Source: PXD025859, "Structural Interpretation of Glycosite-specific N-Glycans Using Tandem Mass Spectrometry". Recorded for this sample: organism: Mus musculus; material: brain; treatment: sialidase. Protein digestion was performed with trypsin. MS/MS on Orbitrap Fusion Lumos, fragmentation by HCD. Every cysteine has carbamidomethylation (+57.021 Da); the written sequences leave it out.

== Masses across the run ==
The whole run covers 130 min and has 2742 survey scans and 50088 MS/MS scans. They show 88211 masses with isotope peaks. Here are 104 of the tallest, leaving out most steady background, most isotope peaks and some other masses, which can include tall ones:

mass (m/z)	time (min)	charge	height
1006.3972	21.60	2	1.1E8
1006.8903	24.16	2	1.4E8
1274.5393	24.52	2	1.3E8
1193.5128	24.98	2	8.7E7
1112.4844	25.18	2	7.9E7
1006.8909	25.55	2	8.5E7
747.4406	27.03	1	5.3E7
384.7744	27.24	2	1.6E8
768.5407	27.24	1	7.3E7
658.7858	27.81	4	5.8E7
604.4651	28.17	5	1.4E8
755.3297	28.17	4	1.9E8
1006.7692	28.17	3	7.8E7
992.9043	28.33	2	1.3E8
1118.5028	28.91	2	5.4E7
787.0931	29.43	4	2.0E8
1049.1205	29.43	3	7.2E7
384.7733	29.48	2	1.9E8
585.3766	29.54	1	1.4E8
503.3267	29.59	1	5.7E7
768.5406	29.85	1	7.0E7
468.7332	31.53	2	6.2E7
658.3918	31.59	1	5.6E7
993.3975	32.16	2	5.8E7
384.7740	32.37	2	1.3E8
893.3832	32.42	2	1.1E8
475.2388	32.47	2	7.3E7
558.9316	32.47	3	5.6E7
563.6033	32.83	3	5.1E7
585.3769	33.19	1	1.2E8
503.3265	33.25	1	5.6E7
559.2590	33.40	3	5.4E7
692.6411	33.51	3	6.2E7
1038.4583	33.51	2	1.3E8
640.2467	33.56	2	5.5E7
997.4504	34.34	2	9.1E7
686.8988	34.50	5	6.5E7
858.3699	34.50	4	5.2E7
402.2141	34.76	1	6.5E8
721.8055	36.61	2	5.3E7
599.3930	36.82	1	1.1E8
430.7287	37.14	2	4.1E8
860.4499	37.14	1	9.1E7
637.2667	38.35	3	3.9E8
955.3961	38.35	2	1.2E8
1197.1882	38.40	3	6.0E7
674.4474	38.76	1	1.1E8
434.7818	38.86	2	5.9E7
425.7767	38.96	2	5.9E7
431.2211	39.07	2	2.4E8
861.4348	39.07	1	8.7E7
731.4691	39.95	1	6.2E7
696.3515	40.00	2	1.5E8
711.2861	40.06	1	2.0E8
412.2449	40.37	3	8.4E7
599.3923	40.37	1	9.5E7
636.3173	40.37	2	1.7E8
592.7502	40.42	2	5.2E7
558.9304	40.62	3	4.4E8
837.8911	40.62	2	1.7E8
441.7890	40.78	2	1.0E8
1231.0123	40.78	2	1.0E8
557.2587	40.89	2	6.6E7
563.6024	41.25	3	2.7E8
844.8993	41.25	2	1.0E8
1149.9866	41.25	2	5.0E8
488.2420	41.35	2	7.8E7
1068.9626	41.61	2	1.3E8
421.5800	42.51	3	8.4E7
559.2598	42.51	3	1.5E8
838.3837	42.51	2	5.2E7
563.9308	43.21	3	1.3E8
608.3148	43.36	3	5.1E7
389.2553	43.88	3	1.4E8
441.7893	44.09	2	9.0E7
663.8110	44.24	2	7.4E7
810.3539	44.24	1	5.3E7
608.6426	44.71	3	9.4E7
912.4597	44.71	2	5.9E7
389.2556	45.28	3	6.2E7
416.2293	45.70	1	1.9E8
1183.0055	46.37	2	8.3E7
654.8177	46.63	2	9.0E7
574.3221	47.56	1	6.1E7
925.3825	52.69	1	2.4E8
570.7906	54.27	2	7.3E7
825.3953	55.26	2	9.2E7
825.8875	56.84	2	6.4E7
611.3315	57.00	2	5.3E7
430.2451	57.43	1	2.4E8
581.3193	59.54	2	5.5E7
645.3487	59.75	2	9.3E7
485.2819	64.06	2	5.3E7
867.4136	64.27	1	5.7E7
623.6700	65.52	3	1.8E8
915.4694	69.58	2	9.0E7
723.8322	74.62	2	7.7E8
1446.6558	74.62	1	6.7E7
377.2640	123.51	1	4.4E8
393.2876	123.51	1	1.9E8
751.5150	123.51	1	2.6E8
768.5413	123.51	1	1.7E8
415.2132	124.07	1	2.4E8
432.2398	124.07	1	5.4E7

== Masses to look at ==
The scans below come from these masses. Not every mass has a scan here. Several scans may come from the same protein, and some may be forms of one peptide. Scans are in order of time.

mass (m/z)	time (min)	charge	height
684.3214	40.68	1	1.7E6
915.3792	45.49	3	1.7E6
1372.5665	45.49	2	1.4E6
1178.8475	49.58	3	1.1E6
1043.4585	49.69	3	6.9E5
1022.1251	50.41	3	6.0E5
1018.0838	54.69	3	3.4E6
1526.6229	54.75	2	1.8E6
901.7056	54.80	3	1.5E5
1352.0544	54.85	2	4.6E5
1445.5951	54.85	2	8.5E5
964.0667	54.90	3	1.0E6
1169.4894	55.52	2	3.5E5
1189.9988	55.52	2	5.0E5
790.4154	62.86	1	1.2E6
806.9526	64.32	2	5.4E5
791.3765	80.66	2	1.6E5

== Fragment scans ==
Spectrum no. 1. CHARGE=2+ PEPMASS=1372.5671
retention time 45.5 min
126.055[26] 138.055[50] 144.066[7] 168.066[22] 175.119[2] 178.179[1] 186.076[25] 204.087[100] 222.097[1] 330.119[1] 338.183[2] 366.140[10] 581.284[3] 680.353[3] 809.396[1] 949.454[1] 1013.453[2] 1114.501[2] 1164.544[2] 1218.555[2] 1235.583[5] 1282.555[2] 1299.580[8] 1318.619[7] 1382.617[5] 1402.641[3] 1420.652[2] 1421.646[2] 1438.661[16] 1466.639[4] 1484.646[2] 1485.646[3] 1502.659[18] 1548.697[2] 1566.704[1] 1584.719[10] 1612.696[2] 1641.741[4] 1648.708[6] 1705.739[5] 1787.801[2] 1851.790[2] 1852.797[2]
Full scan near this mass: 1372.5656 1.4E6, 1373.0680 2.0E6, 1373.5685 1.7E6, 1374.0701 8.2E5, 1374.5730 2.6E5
First choice: N(+1444.53)ATGM(+15.99)EVGWYR, 0.90
Fragment matches: ox HexNAc fragment (138.055), ox HexNAc fragment (144.066), ox HexNAc-2H2O (168.066), y1 (175.119), ox HexNAc-H2O (186.076), ox HexNAc (204.087), y2 (338.183), ox HexHexNAc (366.140), y4 (581.284), y5 (680.353), y6 (809.396), y8-CH4SO (949.454), y8 (1013.453), y9 (1114.501), Y0 (1299.580), Y1 (1502.659), Y1+Fuc (1648.708), Y2 (1705.739), Y2+Fuc (1851.790), Y2+Fuc M+1 (1852.797)

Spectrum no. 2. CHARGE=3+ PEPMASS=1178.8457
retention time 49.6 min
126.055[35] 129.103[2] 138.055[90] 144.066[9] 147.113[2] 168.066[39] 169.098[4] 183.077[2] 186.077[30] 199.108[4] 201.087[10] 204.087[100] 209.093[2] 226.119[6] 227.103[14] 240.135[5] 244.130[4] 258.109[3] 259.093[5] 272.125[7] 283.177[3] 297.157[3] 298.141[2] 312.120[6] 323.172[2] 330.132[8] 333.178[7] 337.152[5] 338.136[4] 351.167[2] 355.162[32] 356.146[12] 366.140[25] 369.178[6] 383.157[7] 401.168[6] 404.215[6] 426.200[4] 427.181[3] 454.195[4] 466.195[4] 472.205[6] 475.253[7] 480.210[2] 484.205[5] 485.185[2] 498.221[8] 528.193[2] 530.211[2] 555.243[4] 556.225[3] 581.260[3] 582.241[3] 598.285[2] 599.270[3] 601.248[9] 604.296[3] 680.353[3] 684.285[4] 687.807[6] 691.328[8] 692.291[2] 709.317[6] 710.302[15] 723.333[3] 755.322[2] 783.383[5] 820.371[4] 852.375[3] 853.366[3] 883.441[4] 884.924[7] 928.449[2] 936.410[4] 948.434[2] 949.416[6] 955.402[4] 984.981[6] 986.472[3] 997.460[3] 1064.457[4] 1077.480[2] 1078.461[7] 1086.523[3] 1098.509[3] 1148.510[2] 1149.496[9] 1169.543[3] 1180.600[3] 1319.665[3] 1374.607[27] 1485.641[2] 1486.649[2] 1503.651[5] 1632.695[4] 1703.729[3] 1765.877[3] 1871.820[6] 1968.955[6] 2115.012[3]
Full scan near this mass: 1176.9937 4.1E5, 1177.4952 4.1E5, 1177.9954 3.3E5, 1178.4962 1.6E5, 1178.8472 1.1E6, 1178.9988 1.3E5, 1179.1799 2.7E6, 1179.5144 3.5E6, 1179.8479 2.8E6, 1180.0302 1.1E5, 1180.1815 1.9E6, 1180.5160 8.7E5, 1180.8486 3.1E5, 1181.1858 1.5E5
First choice: ISPGKN(+1768.64)ATGMEVGWYR, 0.90
Fragment matches: ox HexNAc fragment (138.055), ox HexNAc fragment (144.066), ox HexNAc-2H2O (168.066), ox HexNAc-H2O (186.077), ox HexNAc (204.087), internal PGK (283.177), ox HexHexNAc (366.140), ox Hex2HexNAc (528.193), y5 (680.353), y14++ (783.383), Y0++ (883.441), Y1++ (984.981), y8 (997.460), b11 (1086.523), y9 (1098.509), y10 (1169.543), Y0 (1765.877), Y1 (1968.955), Y1+Fuc (2115.012)

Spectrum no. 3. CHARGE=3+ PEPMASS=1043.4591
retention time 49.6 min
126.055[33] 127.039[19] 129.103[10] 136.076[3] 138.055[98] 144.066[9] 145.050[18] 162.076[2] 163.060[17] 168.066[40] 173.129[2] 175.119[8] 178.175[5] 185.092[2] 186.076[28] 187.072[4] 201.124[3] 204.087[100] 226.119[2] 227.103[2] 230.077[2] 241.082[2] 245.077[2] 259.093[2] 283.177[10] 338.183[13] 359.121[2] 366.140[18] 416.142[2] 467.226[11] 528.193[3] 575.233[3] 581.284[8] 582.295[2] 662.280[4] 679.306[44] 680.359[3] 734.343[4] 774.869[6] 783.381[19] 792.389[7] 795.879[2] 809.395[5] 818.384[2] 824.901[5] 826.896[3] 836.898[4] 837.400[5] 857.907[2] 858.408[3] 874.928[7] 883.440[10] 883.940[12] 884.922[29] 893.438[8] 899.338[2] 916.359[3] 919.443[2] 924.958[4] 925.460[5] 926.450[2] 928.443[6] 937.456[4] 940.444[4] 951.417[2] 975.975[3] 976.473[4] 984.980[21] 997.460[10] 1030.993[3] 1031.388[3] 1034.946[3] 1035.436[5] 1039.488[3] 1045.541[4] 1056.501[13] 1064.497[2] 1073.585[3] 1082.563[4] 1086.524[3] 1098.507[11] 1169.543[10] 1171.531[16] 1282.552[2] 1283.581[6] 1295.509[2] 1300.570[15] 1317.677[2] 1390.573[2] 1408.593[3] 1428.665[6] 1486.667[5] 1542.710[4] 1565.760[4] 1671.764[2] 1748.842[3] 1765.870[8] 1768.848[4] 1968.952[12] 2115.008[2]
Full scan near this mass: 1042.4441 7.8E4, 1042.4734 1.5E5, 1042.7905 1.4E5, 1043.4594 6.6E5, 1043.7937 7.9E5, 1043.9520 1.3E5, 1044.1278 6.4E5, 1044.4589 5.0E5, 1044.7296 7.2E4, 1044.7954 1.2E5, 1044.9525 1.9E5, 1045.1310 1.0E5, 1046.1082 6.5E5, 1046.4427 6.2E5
First choice: ISPGKN(+1362.48)ATGMEVGWYR, 0.90
Fragment matches: immonium Y (136.076), ox HexNAc fragment (138.055), ox HexNAc fragment (144.066), ox HexNAc-2H2O (168.066), a2 (173.129), y1 (175.119), internal SP (185.092), ox HexNAc-H2O (186.076), b2 (201.124), ox HexNAc (204.087), internal PGK (283.177), y2 (338.183), ox HexHexNAc (366.140), ox Hex2HexNAc (528.193), y4 (581.284), y5 (680.359), y14-NH3++ (774.869), y14++ (783.381), y6 (809.395), y15-NH3++ (818.384), y15++ (826.896), Y0++ (883.440), Y0++ M+1 (883.940), y7 (940.444), Y1++ (984.980), y8 (997.460), b11 (1086.524), y9 (1098.507), y10 (1169.543), y11 (1283.581), y14 (1565.760), Y0 (1765.870), Y1 (1968.952), Y1+Fuc (2115.008)

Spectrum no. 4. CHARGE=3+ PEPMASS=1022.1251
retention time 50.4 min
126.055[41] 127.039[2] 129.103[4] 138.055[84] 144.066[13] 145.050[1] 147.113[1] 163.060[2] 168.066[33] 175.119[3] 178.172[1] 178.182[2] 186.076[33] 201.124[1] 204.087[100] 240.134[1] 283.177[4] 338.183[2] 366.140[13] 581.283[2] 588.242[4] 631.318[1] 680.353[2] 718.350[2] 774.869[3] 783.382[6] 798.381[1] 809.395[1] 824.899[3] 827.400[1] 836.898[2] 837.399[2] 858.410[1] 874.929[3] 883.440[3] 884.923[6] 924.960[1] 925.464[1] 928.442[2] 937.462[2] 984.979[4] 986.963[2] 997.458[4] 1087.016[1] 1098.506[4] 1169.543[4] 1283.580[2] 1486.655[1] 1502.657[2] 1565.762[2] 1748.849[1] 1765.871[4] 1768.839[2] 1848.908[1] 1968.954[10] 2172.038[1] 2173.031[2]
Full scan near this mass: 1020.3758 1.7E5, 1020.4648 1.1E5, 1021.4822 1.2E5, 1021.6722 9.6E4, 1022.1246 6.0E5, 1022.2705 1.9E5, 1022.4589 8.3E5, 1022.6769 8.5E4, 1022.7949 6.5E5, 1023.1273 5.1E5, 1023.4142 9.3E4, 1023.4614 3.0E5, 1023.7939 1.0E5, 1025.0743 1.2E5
First choice: ISPGKN(+1298.48)ATGMEVGWYR, 0.90
Fragment matches: ox HexNAc fragment (138.055), ox HexNAc fragment (144.066), ox HexNAc-2H2O (168.066), y1 (175.119), ox HexNAc-H2O (186.076), b2 (201.124), ox HexNAc (204.087), internal PGK (283.177), y2 (338.183), ox HexHexNAc (366.140), y4 (581.283), y5 (680.353), y14-NH3++ (774.869), y14++ (783.382), y6 (809.395), Y0++ (883.440), Y1++ (984.979), y8 (997.458), y9 (1098.506), y10 (1169.543), y11 (1283.580), y14 (1565.762), Y0 (1765.871), Y1 (1968.954), Y2 (2172.038), Y2 M+1 (2173.031)

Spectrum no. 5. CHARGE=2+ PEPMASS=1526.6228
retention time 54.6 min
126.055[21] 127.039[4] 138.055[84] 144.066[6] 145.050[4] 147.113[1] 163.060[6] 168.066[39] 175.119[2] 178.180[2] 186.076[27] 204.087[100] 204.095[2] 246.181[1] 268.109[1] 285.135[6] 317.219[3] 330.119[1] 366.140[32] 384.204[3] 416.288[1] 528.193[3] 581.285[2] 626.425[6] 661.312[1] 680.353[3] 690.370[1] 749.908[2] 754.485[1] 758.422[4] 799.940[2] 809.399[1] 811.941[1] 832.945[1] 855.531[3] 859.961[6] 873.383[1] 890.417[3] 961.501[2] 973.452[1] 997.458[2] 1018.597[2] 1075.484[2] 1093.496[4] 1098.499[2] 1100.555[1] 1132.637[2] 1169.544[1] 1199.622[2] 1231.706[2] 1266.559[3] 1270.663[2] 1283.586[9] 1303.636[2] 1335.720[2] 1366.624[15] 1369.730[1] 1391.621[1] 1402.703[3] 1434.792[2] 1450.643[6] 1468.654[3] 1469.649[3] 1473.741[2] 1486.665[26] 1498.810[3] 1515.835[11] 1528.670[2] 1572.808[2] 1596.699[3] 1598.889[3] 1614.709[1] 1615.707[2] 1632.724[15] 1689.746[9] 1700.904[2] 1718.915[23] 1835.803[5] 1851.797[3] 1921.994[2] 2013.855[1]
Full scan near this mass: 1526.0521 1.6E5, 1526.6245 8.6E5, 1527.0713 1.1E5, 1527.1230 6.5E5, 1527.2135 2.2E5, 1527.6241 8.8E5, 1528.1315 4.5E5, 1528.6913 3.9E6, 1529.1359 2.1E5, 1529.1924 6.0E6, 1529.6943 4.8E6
First choice: N(+1768.64)ATGMEVGWYR, 0.90
Fragment matches: ox HexNAc fragment (138.055), ox HexNAc fragment (144.066), ox HexNAc-2H2O (168.066), y1 (175.119), ox HexNAc-H2O (186.076), ox HexNAc (204.087), ox HexHexNAc (366.140), ox Hex2HexNAc (528.193), y4 (581.285), y5 (680.353), y6 (809.399), y8 (997.458), y9 (1098.499), y10 (1169.544), Y0 (1283.586), Y1 (1486.665), Y1+Fuc (1632.724), Y2 (1689.746), Y2+Fuc (1835.803), Y3 (1851.797), Y4 (2013.855)

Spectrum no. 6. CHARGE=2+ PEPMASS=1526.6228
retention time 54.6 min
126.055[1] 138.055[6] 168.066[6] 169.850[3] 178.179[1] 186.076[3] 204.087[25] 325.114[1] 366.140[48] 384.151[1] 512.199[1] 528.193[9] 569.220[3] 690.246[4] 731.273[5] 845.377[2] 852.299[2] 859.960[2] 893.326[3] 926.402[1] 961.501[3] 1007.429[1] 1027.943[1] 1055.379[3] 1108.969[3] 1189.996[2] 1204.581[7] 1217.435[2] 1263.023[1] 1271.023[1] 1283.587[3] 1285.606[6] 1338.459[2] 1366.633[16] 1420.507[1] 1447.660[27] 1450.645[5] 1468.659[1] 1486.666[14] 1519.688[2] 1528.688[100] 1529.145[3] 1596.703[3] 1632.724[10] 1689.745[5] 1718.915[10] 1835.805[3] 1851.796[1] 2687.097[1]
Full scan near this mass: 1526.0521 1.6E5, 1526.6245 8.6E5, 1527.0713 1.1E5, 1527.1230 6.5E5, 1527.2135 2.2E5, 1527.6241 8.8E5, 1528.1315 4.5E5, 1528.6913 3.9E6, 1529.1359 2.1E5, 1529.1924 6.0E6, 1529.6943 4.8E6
First choice: no reliable match

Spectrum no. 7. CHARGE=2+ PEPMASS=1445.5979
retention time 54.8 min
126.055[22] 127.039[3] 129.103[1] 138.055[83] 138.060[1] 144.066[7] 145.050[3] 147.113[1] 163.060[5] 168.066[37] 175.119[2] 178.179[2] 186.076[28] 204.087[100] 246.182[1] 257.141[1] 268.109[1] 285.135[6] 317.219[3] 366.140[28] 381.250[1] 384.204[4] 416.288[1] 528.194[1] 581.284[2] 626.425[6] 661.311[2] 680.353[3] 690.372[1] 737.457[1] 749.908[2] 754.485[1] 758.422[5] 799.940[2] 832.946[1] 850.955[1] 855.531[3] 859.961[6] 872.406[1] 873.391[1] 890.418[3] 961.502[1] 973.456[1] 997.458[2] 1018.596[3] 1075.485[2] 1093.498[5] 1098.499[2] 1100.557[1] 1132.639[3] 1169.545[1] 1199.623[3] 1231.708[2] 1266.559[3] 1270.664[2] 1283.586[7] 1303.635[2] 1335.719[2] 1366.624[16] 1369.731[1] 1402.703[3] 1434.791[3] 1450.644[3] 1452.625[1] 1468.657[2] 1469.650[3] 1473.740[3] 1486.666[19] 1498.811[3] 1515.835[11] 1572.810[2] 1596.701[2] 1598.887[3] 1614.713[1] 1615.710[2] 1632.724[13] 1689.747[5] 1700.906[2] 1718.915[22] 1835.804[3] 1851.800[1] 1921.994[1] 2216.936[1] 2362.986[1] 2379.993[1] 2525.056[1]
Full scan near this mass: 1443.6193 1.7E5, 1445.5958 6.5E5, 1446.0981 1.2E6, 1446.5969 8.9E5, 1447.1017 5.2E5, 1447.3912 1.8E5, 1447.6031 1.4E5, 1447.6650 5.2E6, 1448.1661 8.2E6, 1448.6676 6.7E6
First choice: N(+1606.59)ATGMEVGWYR, 0.90
Fragment matches: ox HexNAc fragment (138.055), ox HexNAc fragment (144.066), ox HexNAc-2H2O (168.066), y1 (175.119), ox HexNAc-H2O (186.076), ox HexNAc (204.087), ox HexHexNAc (366.140), ox Hex2HexNAc (528.194), y4 (581.284), y5 (680.353), y8 (997.458), y9 (1098.499), y10 (1169.545), Y0 (1283.586), Y1 (1486.666), Y1+Fuc (1632.724), Y2 (1689.747), Y2+Fuc (1835.804), Y3 (1851.800)

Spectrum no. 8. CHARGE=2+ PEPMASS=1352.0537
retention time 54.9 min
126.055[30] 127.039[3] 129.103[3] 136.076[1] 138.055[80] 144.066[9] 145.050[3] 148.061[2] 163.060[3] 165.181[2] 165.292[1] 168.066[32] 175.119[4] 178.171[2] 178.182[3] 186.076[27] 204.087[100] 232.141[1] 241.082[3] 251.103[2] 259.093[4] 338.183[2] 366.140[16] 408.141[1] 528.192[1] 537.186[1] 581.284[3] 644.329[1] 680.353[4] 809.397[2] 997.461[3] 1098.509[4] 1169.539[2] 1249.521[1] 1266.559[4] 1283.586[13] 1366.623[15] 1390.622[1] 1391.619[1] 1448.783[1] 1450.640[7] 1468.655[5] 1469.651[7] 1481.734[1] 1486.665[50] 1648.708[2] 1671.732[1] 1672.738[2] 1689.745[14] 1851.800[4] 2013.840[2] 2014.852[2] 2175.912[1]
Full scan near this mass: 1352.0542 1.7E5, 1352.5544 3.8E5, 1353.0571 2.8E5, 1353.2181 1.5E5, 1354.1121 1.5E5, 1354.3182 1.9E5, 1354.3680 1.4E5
First choice: N(+1419.50)ATGMEVGWYR, 0.90
Fragment matches: immonium Y (136.076), ox HexNAc fragment (138.055), ox HexNAc fragment (144.066), ox HexNAc-2H2O (168.066), y1 (175.119), ox HexNAc-H2O (186.076), ox HexNAc (204.087), y2 (338.183), ox HexHexNAc (366.140), ox Hex2HexNAc (528.192), y4 (581.284), y5 (680.353), y6 (809.397), y8 (997.461), y9 (1098.509), y10 (1169.539), Y0 (1283.586), Y1 (1486.665), Y2 (1689.745), Y3 (1851.800), Y4 (2013.840), Y4 M+1 (2014.852), Y5 (2175.912)

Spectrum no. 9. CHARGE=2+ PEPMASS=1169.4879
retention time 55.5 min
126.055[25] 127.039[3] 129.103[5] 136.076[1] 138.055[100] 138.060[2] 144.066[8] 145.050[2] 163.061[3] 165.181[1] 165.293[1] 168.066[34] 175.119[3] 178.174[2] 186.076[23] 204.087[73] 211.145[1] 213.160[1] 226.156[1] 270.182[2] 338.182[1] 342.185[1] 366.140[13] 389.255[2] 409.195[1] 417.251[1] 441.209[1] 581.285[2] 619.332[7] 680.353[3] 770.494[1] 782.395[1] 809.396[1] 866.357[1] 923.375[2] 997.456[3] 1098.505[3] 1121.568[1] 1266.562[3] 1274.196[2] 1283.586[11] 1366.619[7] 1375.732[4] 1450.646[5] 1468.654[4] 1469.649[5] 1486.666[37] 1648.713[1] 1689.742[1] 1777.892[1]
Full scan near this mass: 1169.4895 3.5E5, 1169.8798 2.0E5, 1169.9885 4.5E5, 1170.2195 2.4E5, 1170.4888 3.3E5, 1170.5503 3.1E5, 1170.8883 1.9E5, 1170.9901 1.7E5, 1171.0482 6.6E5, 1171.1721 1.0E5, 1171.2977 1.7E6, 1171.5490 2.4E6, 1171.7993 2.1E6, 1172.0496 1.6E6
First choice: N(+1054.37)ATGMEVGWYR, 0.90
Fragment matches: immonium Y (136.076), ox HexNAc fragment (138.055), ox HexNAc fragment (144.066), ox HexNAc-2H2O (168.066), y1 (175.119), ox HexNAc-H2O (186.076), ox HexNAc (204.087), y2 (338.182), ox HexHexNAc (366.140), y4 (581.285), y5 (680.353), y6 (809.396), y8 (997.456), y9 (1098.505), Y0 (1283.586), Y1 (1486.666), Y2 (1689.742)

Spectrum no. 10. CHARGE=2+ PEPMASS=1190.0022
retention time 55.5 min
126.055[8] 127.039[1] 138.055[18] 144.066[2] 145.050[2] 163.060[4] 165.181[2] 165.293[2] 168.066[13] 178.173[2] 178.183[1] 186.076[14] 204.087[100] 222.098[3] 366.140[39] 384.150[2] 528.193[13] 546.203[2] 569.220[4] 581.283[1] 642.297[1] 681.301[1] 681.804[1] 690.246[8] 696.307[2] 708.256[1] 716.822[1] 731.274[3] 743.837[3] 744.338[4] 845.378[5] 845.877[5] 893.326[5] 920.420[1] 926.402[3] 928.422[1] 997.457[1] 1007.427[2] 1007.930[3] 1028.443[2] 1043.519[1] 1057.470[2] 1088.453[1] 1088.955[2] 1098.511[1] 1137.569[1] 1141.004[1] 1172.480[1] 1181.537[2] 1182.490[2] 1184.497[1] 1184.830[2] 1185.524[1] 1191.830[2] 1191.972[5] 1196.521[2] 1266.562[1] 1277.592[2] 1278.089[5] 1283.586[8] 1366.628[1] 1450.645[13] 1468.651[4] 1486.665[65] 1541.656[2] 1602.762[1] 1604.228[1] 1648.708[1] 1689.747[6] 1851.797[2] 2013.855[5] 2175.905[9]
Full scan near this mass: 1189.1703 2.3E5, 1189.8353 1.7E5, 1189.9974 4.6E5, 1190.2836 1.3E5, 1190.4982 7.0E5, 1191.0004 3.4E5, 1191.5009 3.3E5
First choice: NATGMEVGWYR plus an N-glycan near 1095 Da; its composition is open, 0.90
Fragment matches: ox HexNAc fragment (138.055), ox HexNAc fragment (144.066), ox HexNAc-2H2O (168.066), ox HexNAc-H2O (186.076), ox HexNAc (204.087), ox HexHexNAc (366.140), ox Hex2HexNAc (528.193), y4 (581.283), Y0++ (642.297), Y1++ (743.837), Y1++ M+1 (744.338), Y2++ (845.378), Y2++ M+1 (845.877), Y3++ (926.402), y8 (997.457), Y4++ (1007.427), Y4++ M+1 (1007.930), Y5++ (1088.453), Y5++ M+1 (1088.955), y9 (1098.511), Y0 (1283.586), Y1 (1486.665), Y2 (1689.747), Y3 (1851.797), Y4 (2013.855), Y5 (2175.905)

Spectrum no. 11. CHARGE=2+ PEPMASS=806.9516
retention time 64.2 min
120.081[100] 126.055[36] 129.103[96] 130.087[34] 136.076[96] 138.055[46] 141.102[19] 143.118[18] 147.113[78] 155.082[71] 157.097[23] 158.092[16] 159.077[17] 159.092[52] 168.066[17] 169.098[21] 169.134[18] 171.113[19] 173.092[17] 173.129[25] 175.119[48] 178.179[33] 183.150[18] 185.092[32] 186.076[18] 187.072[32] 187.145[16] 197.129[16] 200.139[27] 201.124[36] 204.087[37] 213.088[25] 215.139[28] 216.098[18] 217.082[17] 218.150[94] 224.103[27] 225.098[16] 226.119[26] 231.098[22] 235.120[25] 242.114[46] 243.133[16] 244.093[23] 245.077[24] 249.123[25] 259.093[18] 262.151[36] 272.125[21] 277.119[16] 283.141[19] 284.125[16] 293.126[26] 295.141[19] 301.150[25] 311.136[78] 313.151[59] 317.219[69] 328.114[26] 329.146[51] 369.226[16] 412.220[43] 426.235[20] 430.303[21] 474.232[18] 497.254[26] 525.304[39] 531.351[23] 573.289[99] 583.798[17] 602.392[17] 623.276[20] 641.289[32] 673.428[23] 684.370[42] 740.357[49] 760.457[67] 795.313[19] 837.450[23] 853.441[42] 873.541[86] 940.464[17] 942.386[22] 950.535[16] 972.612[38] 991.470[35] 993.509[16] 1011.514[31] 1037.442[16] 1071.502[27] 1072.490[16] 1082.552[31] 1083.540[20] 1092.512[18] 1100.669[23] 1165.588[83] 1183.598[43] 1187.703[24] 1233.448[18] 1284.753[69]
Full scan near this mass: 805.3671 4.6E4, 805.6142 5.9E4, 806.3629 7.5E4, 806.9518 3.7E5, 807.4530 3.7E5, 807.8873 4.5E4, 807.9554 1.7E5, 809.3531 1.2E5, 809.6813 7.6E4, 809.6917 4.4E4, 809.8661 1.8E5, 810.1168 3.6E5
First choice: PGSSPSQVLSAATIVAK, 0.99
Fragment matches: y1-H2O (129.103), y1-NH3 (130.087), internal VA-CO (143.118), y1 (147.113), b2 (155.082), internal SP-CO (157.097), internal SA (159.077), internal VA (171.113), internal AT (173.092), internal SP (185.092), internal TI-CO (187.145), internal TI-H2O (197.129), y2-H2O (200.139), y2-NH3 (201.124), internal TI (215.139), internal SQ (216.098), y2 (218.150), b3-H2O (224.103), b3 (242.114), internal SSP (272.125), internal PSQ-H2O (295.141), a4 (301.150), b4-H2O (311.136), internal PSQ (313.151), y3 (317.219), b4 (329.146), internal PSQV (412.220), y4 (430.303), internal PSQVL (525.304), y5 (531.351), y6 (602.392), b7-H2O (623.276), b7 (641.289), y7 (673.428), b8 (740.357), y8 (760.457), b9 (853.441), y9 (873.541), y10 (972.612), b11-H2O (993.509), b11 (1011.514), b12 (1082.552), y11 (1100.669), b13-H2O (1165.588), b13 (1183.598), y12 (1187.703), y13 (1284.753)

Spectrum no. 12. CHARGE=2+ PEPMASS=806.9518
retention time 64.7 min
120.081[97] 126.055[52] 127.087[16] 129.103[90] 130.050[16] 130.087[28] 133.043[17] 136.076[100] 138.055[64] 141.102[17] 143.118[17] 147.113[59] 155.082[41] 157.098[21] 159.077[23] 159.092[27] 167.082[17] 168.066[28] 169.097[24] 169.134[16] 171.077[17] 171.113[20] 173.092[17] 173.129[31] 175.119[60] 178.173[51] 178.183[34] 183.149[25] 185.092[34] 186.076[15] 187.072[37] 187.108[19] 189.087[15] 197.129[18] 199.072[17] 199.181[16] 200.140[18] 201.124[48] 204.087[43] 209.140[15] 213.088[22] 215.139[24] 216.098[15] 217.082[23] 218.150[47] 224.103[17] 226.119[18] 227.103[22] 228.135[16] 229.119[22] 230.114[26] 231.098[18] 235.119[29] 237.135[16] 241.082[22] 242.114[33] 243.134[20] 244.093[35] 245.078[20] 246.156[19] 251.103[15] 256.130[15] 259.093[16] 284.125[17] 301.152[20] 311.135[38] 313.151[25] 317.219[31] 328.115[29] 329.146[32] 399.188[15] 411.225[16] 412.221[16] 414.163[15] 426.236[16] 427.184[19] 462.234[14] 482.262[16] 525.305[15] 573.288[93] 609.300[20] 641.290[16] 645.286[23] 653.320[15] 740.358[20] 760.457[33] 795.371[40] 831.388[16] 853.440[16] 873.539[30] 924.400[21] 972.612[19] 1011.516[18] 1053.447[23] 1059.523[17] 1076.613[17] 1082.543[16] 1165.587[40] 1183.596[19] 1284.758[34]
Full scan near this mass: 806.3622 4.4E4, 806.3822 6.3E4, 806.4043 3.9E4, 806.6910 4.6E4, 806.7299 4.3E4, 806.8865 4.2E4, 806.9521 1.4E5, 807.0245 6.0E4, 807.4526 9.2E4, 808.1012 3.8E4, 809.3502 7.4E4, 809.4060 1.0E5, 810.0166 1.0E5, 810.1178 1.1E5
The same precursor as scan 11 and at about the same time. Shared peaks include scan 11's b13, y1, y2, y3, y8, y9, y10 and y13.
First choice: PGSSPSQVLSAATIVAK, 0.99
Fragment matches: a2 (127.087), y1-H2O (129.103), y1-NH3 (130.087), y1 (147.113), b2 (155.082), y2-H2O (200.140), y2-NH3 (201.124), y2 (218.150), b3-H2O (224.103), internal SAA (230.114), b3 (242.114), a4 (301.152), b4-H2O (311.135), internal PSQ (313.151), y3 (317.219), b4 (329.146), internal PSQV (412.221), internal PSQVL (525.305), b7 (641.290), b8 (740.358), y8 (760.457), b9 (853.440), y9 (873.539), y10 (972.612), b11 (1011.516), b12 (1082.543), b13-H2O (1165.587), b13 (1183.596), y13 (1284.758)

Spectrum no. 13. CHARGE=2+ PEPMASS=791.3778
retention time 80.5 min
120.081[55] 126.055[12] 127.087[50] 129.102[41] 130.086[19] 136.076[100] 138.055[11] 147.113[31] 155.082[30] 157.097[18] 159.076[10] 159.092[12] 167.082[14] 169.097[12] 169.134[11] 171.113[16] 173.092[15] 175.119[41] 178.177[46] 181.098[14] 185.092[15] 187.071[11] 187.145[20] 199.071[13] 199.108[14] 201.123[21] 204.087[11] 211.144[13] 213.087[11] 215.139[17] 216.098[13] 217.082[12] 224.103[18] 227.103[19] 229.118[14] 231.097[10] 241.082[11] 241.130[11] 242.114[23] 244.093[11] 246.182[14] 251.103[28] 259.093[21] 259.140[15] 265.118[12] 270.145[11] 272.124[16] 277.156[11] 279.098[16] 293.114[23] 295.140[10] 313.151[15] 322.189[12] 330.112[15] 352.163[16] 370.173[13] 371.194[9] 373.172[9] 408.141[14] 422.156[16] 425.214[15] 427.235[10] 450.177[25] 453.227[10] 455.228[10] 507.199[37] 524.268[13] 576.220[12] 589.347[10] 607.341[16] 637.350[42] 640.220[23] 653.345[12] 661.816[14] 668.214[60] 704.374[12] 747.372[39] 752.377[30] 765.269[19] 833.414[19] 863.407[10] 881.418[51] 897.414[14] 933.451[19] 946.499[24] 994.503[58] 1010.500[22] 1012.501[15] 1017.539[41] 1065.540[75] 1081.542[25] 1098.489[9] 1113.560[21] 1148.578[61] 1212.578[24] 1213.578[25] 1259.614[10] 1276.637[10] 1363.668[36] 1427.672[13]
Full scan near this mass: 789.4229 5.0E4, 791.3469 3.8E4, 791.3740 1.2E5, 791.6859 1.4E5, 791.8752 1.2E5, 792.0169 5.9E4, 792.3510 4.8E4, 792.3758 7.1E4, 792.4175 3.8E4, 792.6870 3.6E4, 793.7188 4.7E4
First choice: GPSQM(+15.99)ALEDLAMFR, 0.99
Fragment matches: immonium F (120.081), a2 (127.087), b2 (155.082), y1 (175.119), b3-H2O (224.103), b3 (242.114), internal PSQ-H2O (295.140), internal PSQ (313.151), y2 (322.189), b4-H2O (352.163), b4 (370.173), y3 (453.227), y4 (524.268), y5 (637.350), y11-H2O++ (661.816), y6 (752.377), y7-H2O (863.407), y7 (881.418), y8 (994.503), y9 (1065.540), y10-CH4SO (1148.578), y10 (1212.578), y10 M+1 (1213.578), y11-CH4SO (1276.637), y12-CH4SO (1363.668), y12 (1427.672)

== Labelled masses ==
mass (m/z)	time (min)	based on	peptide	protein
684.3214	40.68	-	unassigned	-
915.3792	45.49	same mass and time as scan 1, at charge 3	N(+1444.53)ATGM(+15.99)EVGWYR	Mog
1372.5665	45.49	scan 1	N(+1444.53)ATGM(+15.99)EVGWYR	Mog
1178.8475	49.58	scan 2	ISPGKN(+1768.64)ATGMEVGWYR	Mog
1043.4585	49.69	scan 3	ISPGKN(+1362.48)ATGMEVGWYR	Mog
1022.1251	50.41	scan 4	ISPGKN(+1298.48)ATGMEVGWYR	Mog
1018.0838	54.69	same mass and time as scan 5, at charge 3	N(+1768.64)ATGMEVGWYR	Mog
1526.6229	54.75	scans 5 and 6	N(+1768.64)ATGMEVGWYR	Mog
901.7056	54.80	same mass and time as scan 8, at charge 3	N(+1419.50)ATGMEVGWYR	Mog
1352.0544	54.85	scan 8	N(+1419.50)ATGMEVGWYR	Mog
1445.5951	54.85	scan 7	N(+1606.59)ATGMEVGWYR	Mog
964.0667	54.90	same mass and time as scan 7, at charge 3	N(+1606.59)ATGMEVGWYR	Mog
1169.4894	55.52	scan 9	N(+1054.37)ATGMEVGWYR	Mog
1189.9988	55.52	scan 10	NATGMEVGWYR carrying about 1095 Da of N-glycan of unsettled composition	Mog
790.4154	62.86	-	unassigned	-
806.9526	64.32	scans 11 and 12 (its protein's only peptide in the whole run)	PGSSPSQVLSAATIVAK	Tln2 (rests on one peptide)
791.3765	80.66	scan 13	GPSQM(+15.99)ALEDLAMFR	Tkt (or a close relative)

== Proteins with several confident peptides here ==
- Scans 1, 2, 3, 4, 5, 7, 8, 9 and 10: 2 peptides of Myelin-oligodendrocyte glycoprotein (Mog, Q61885). These scans cover residues 54-69 of its 246 residues.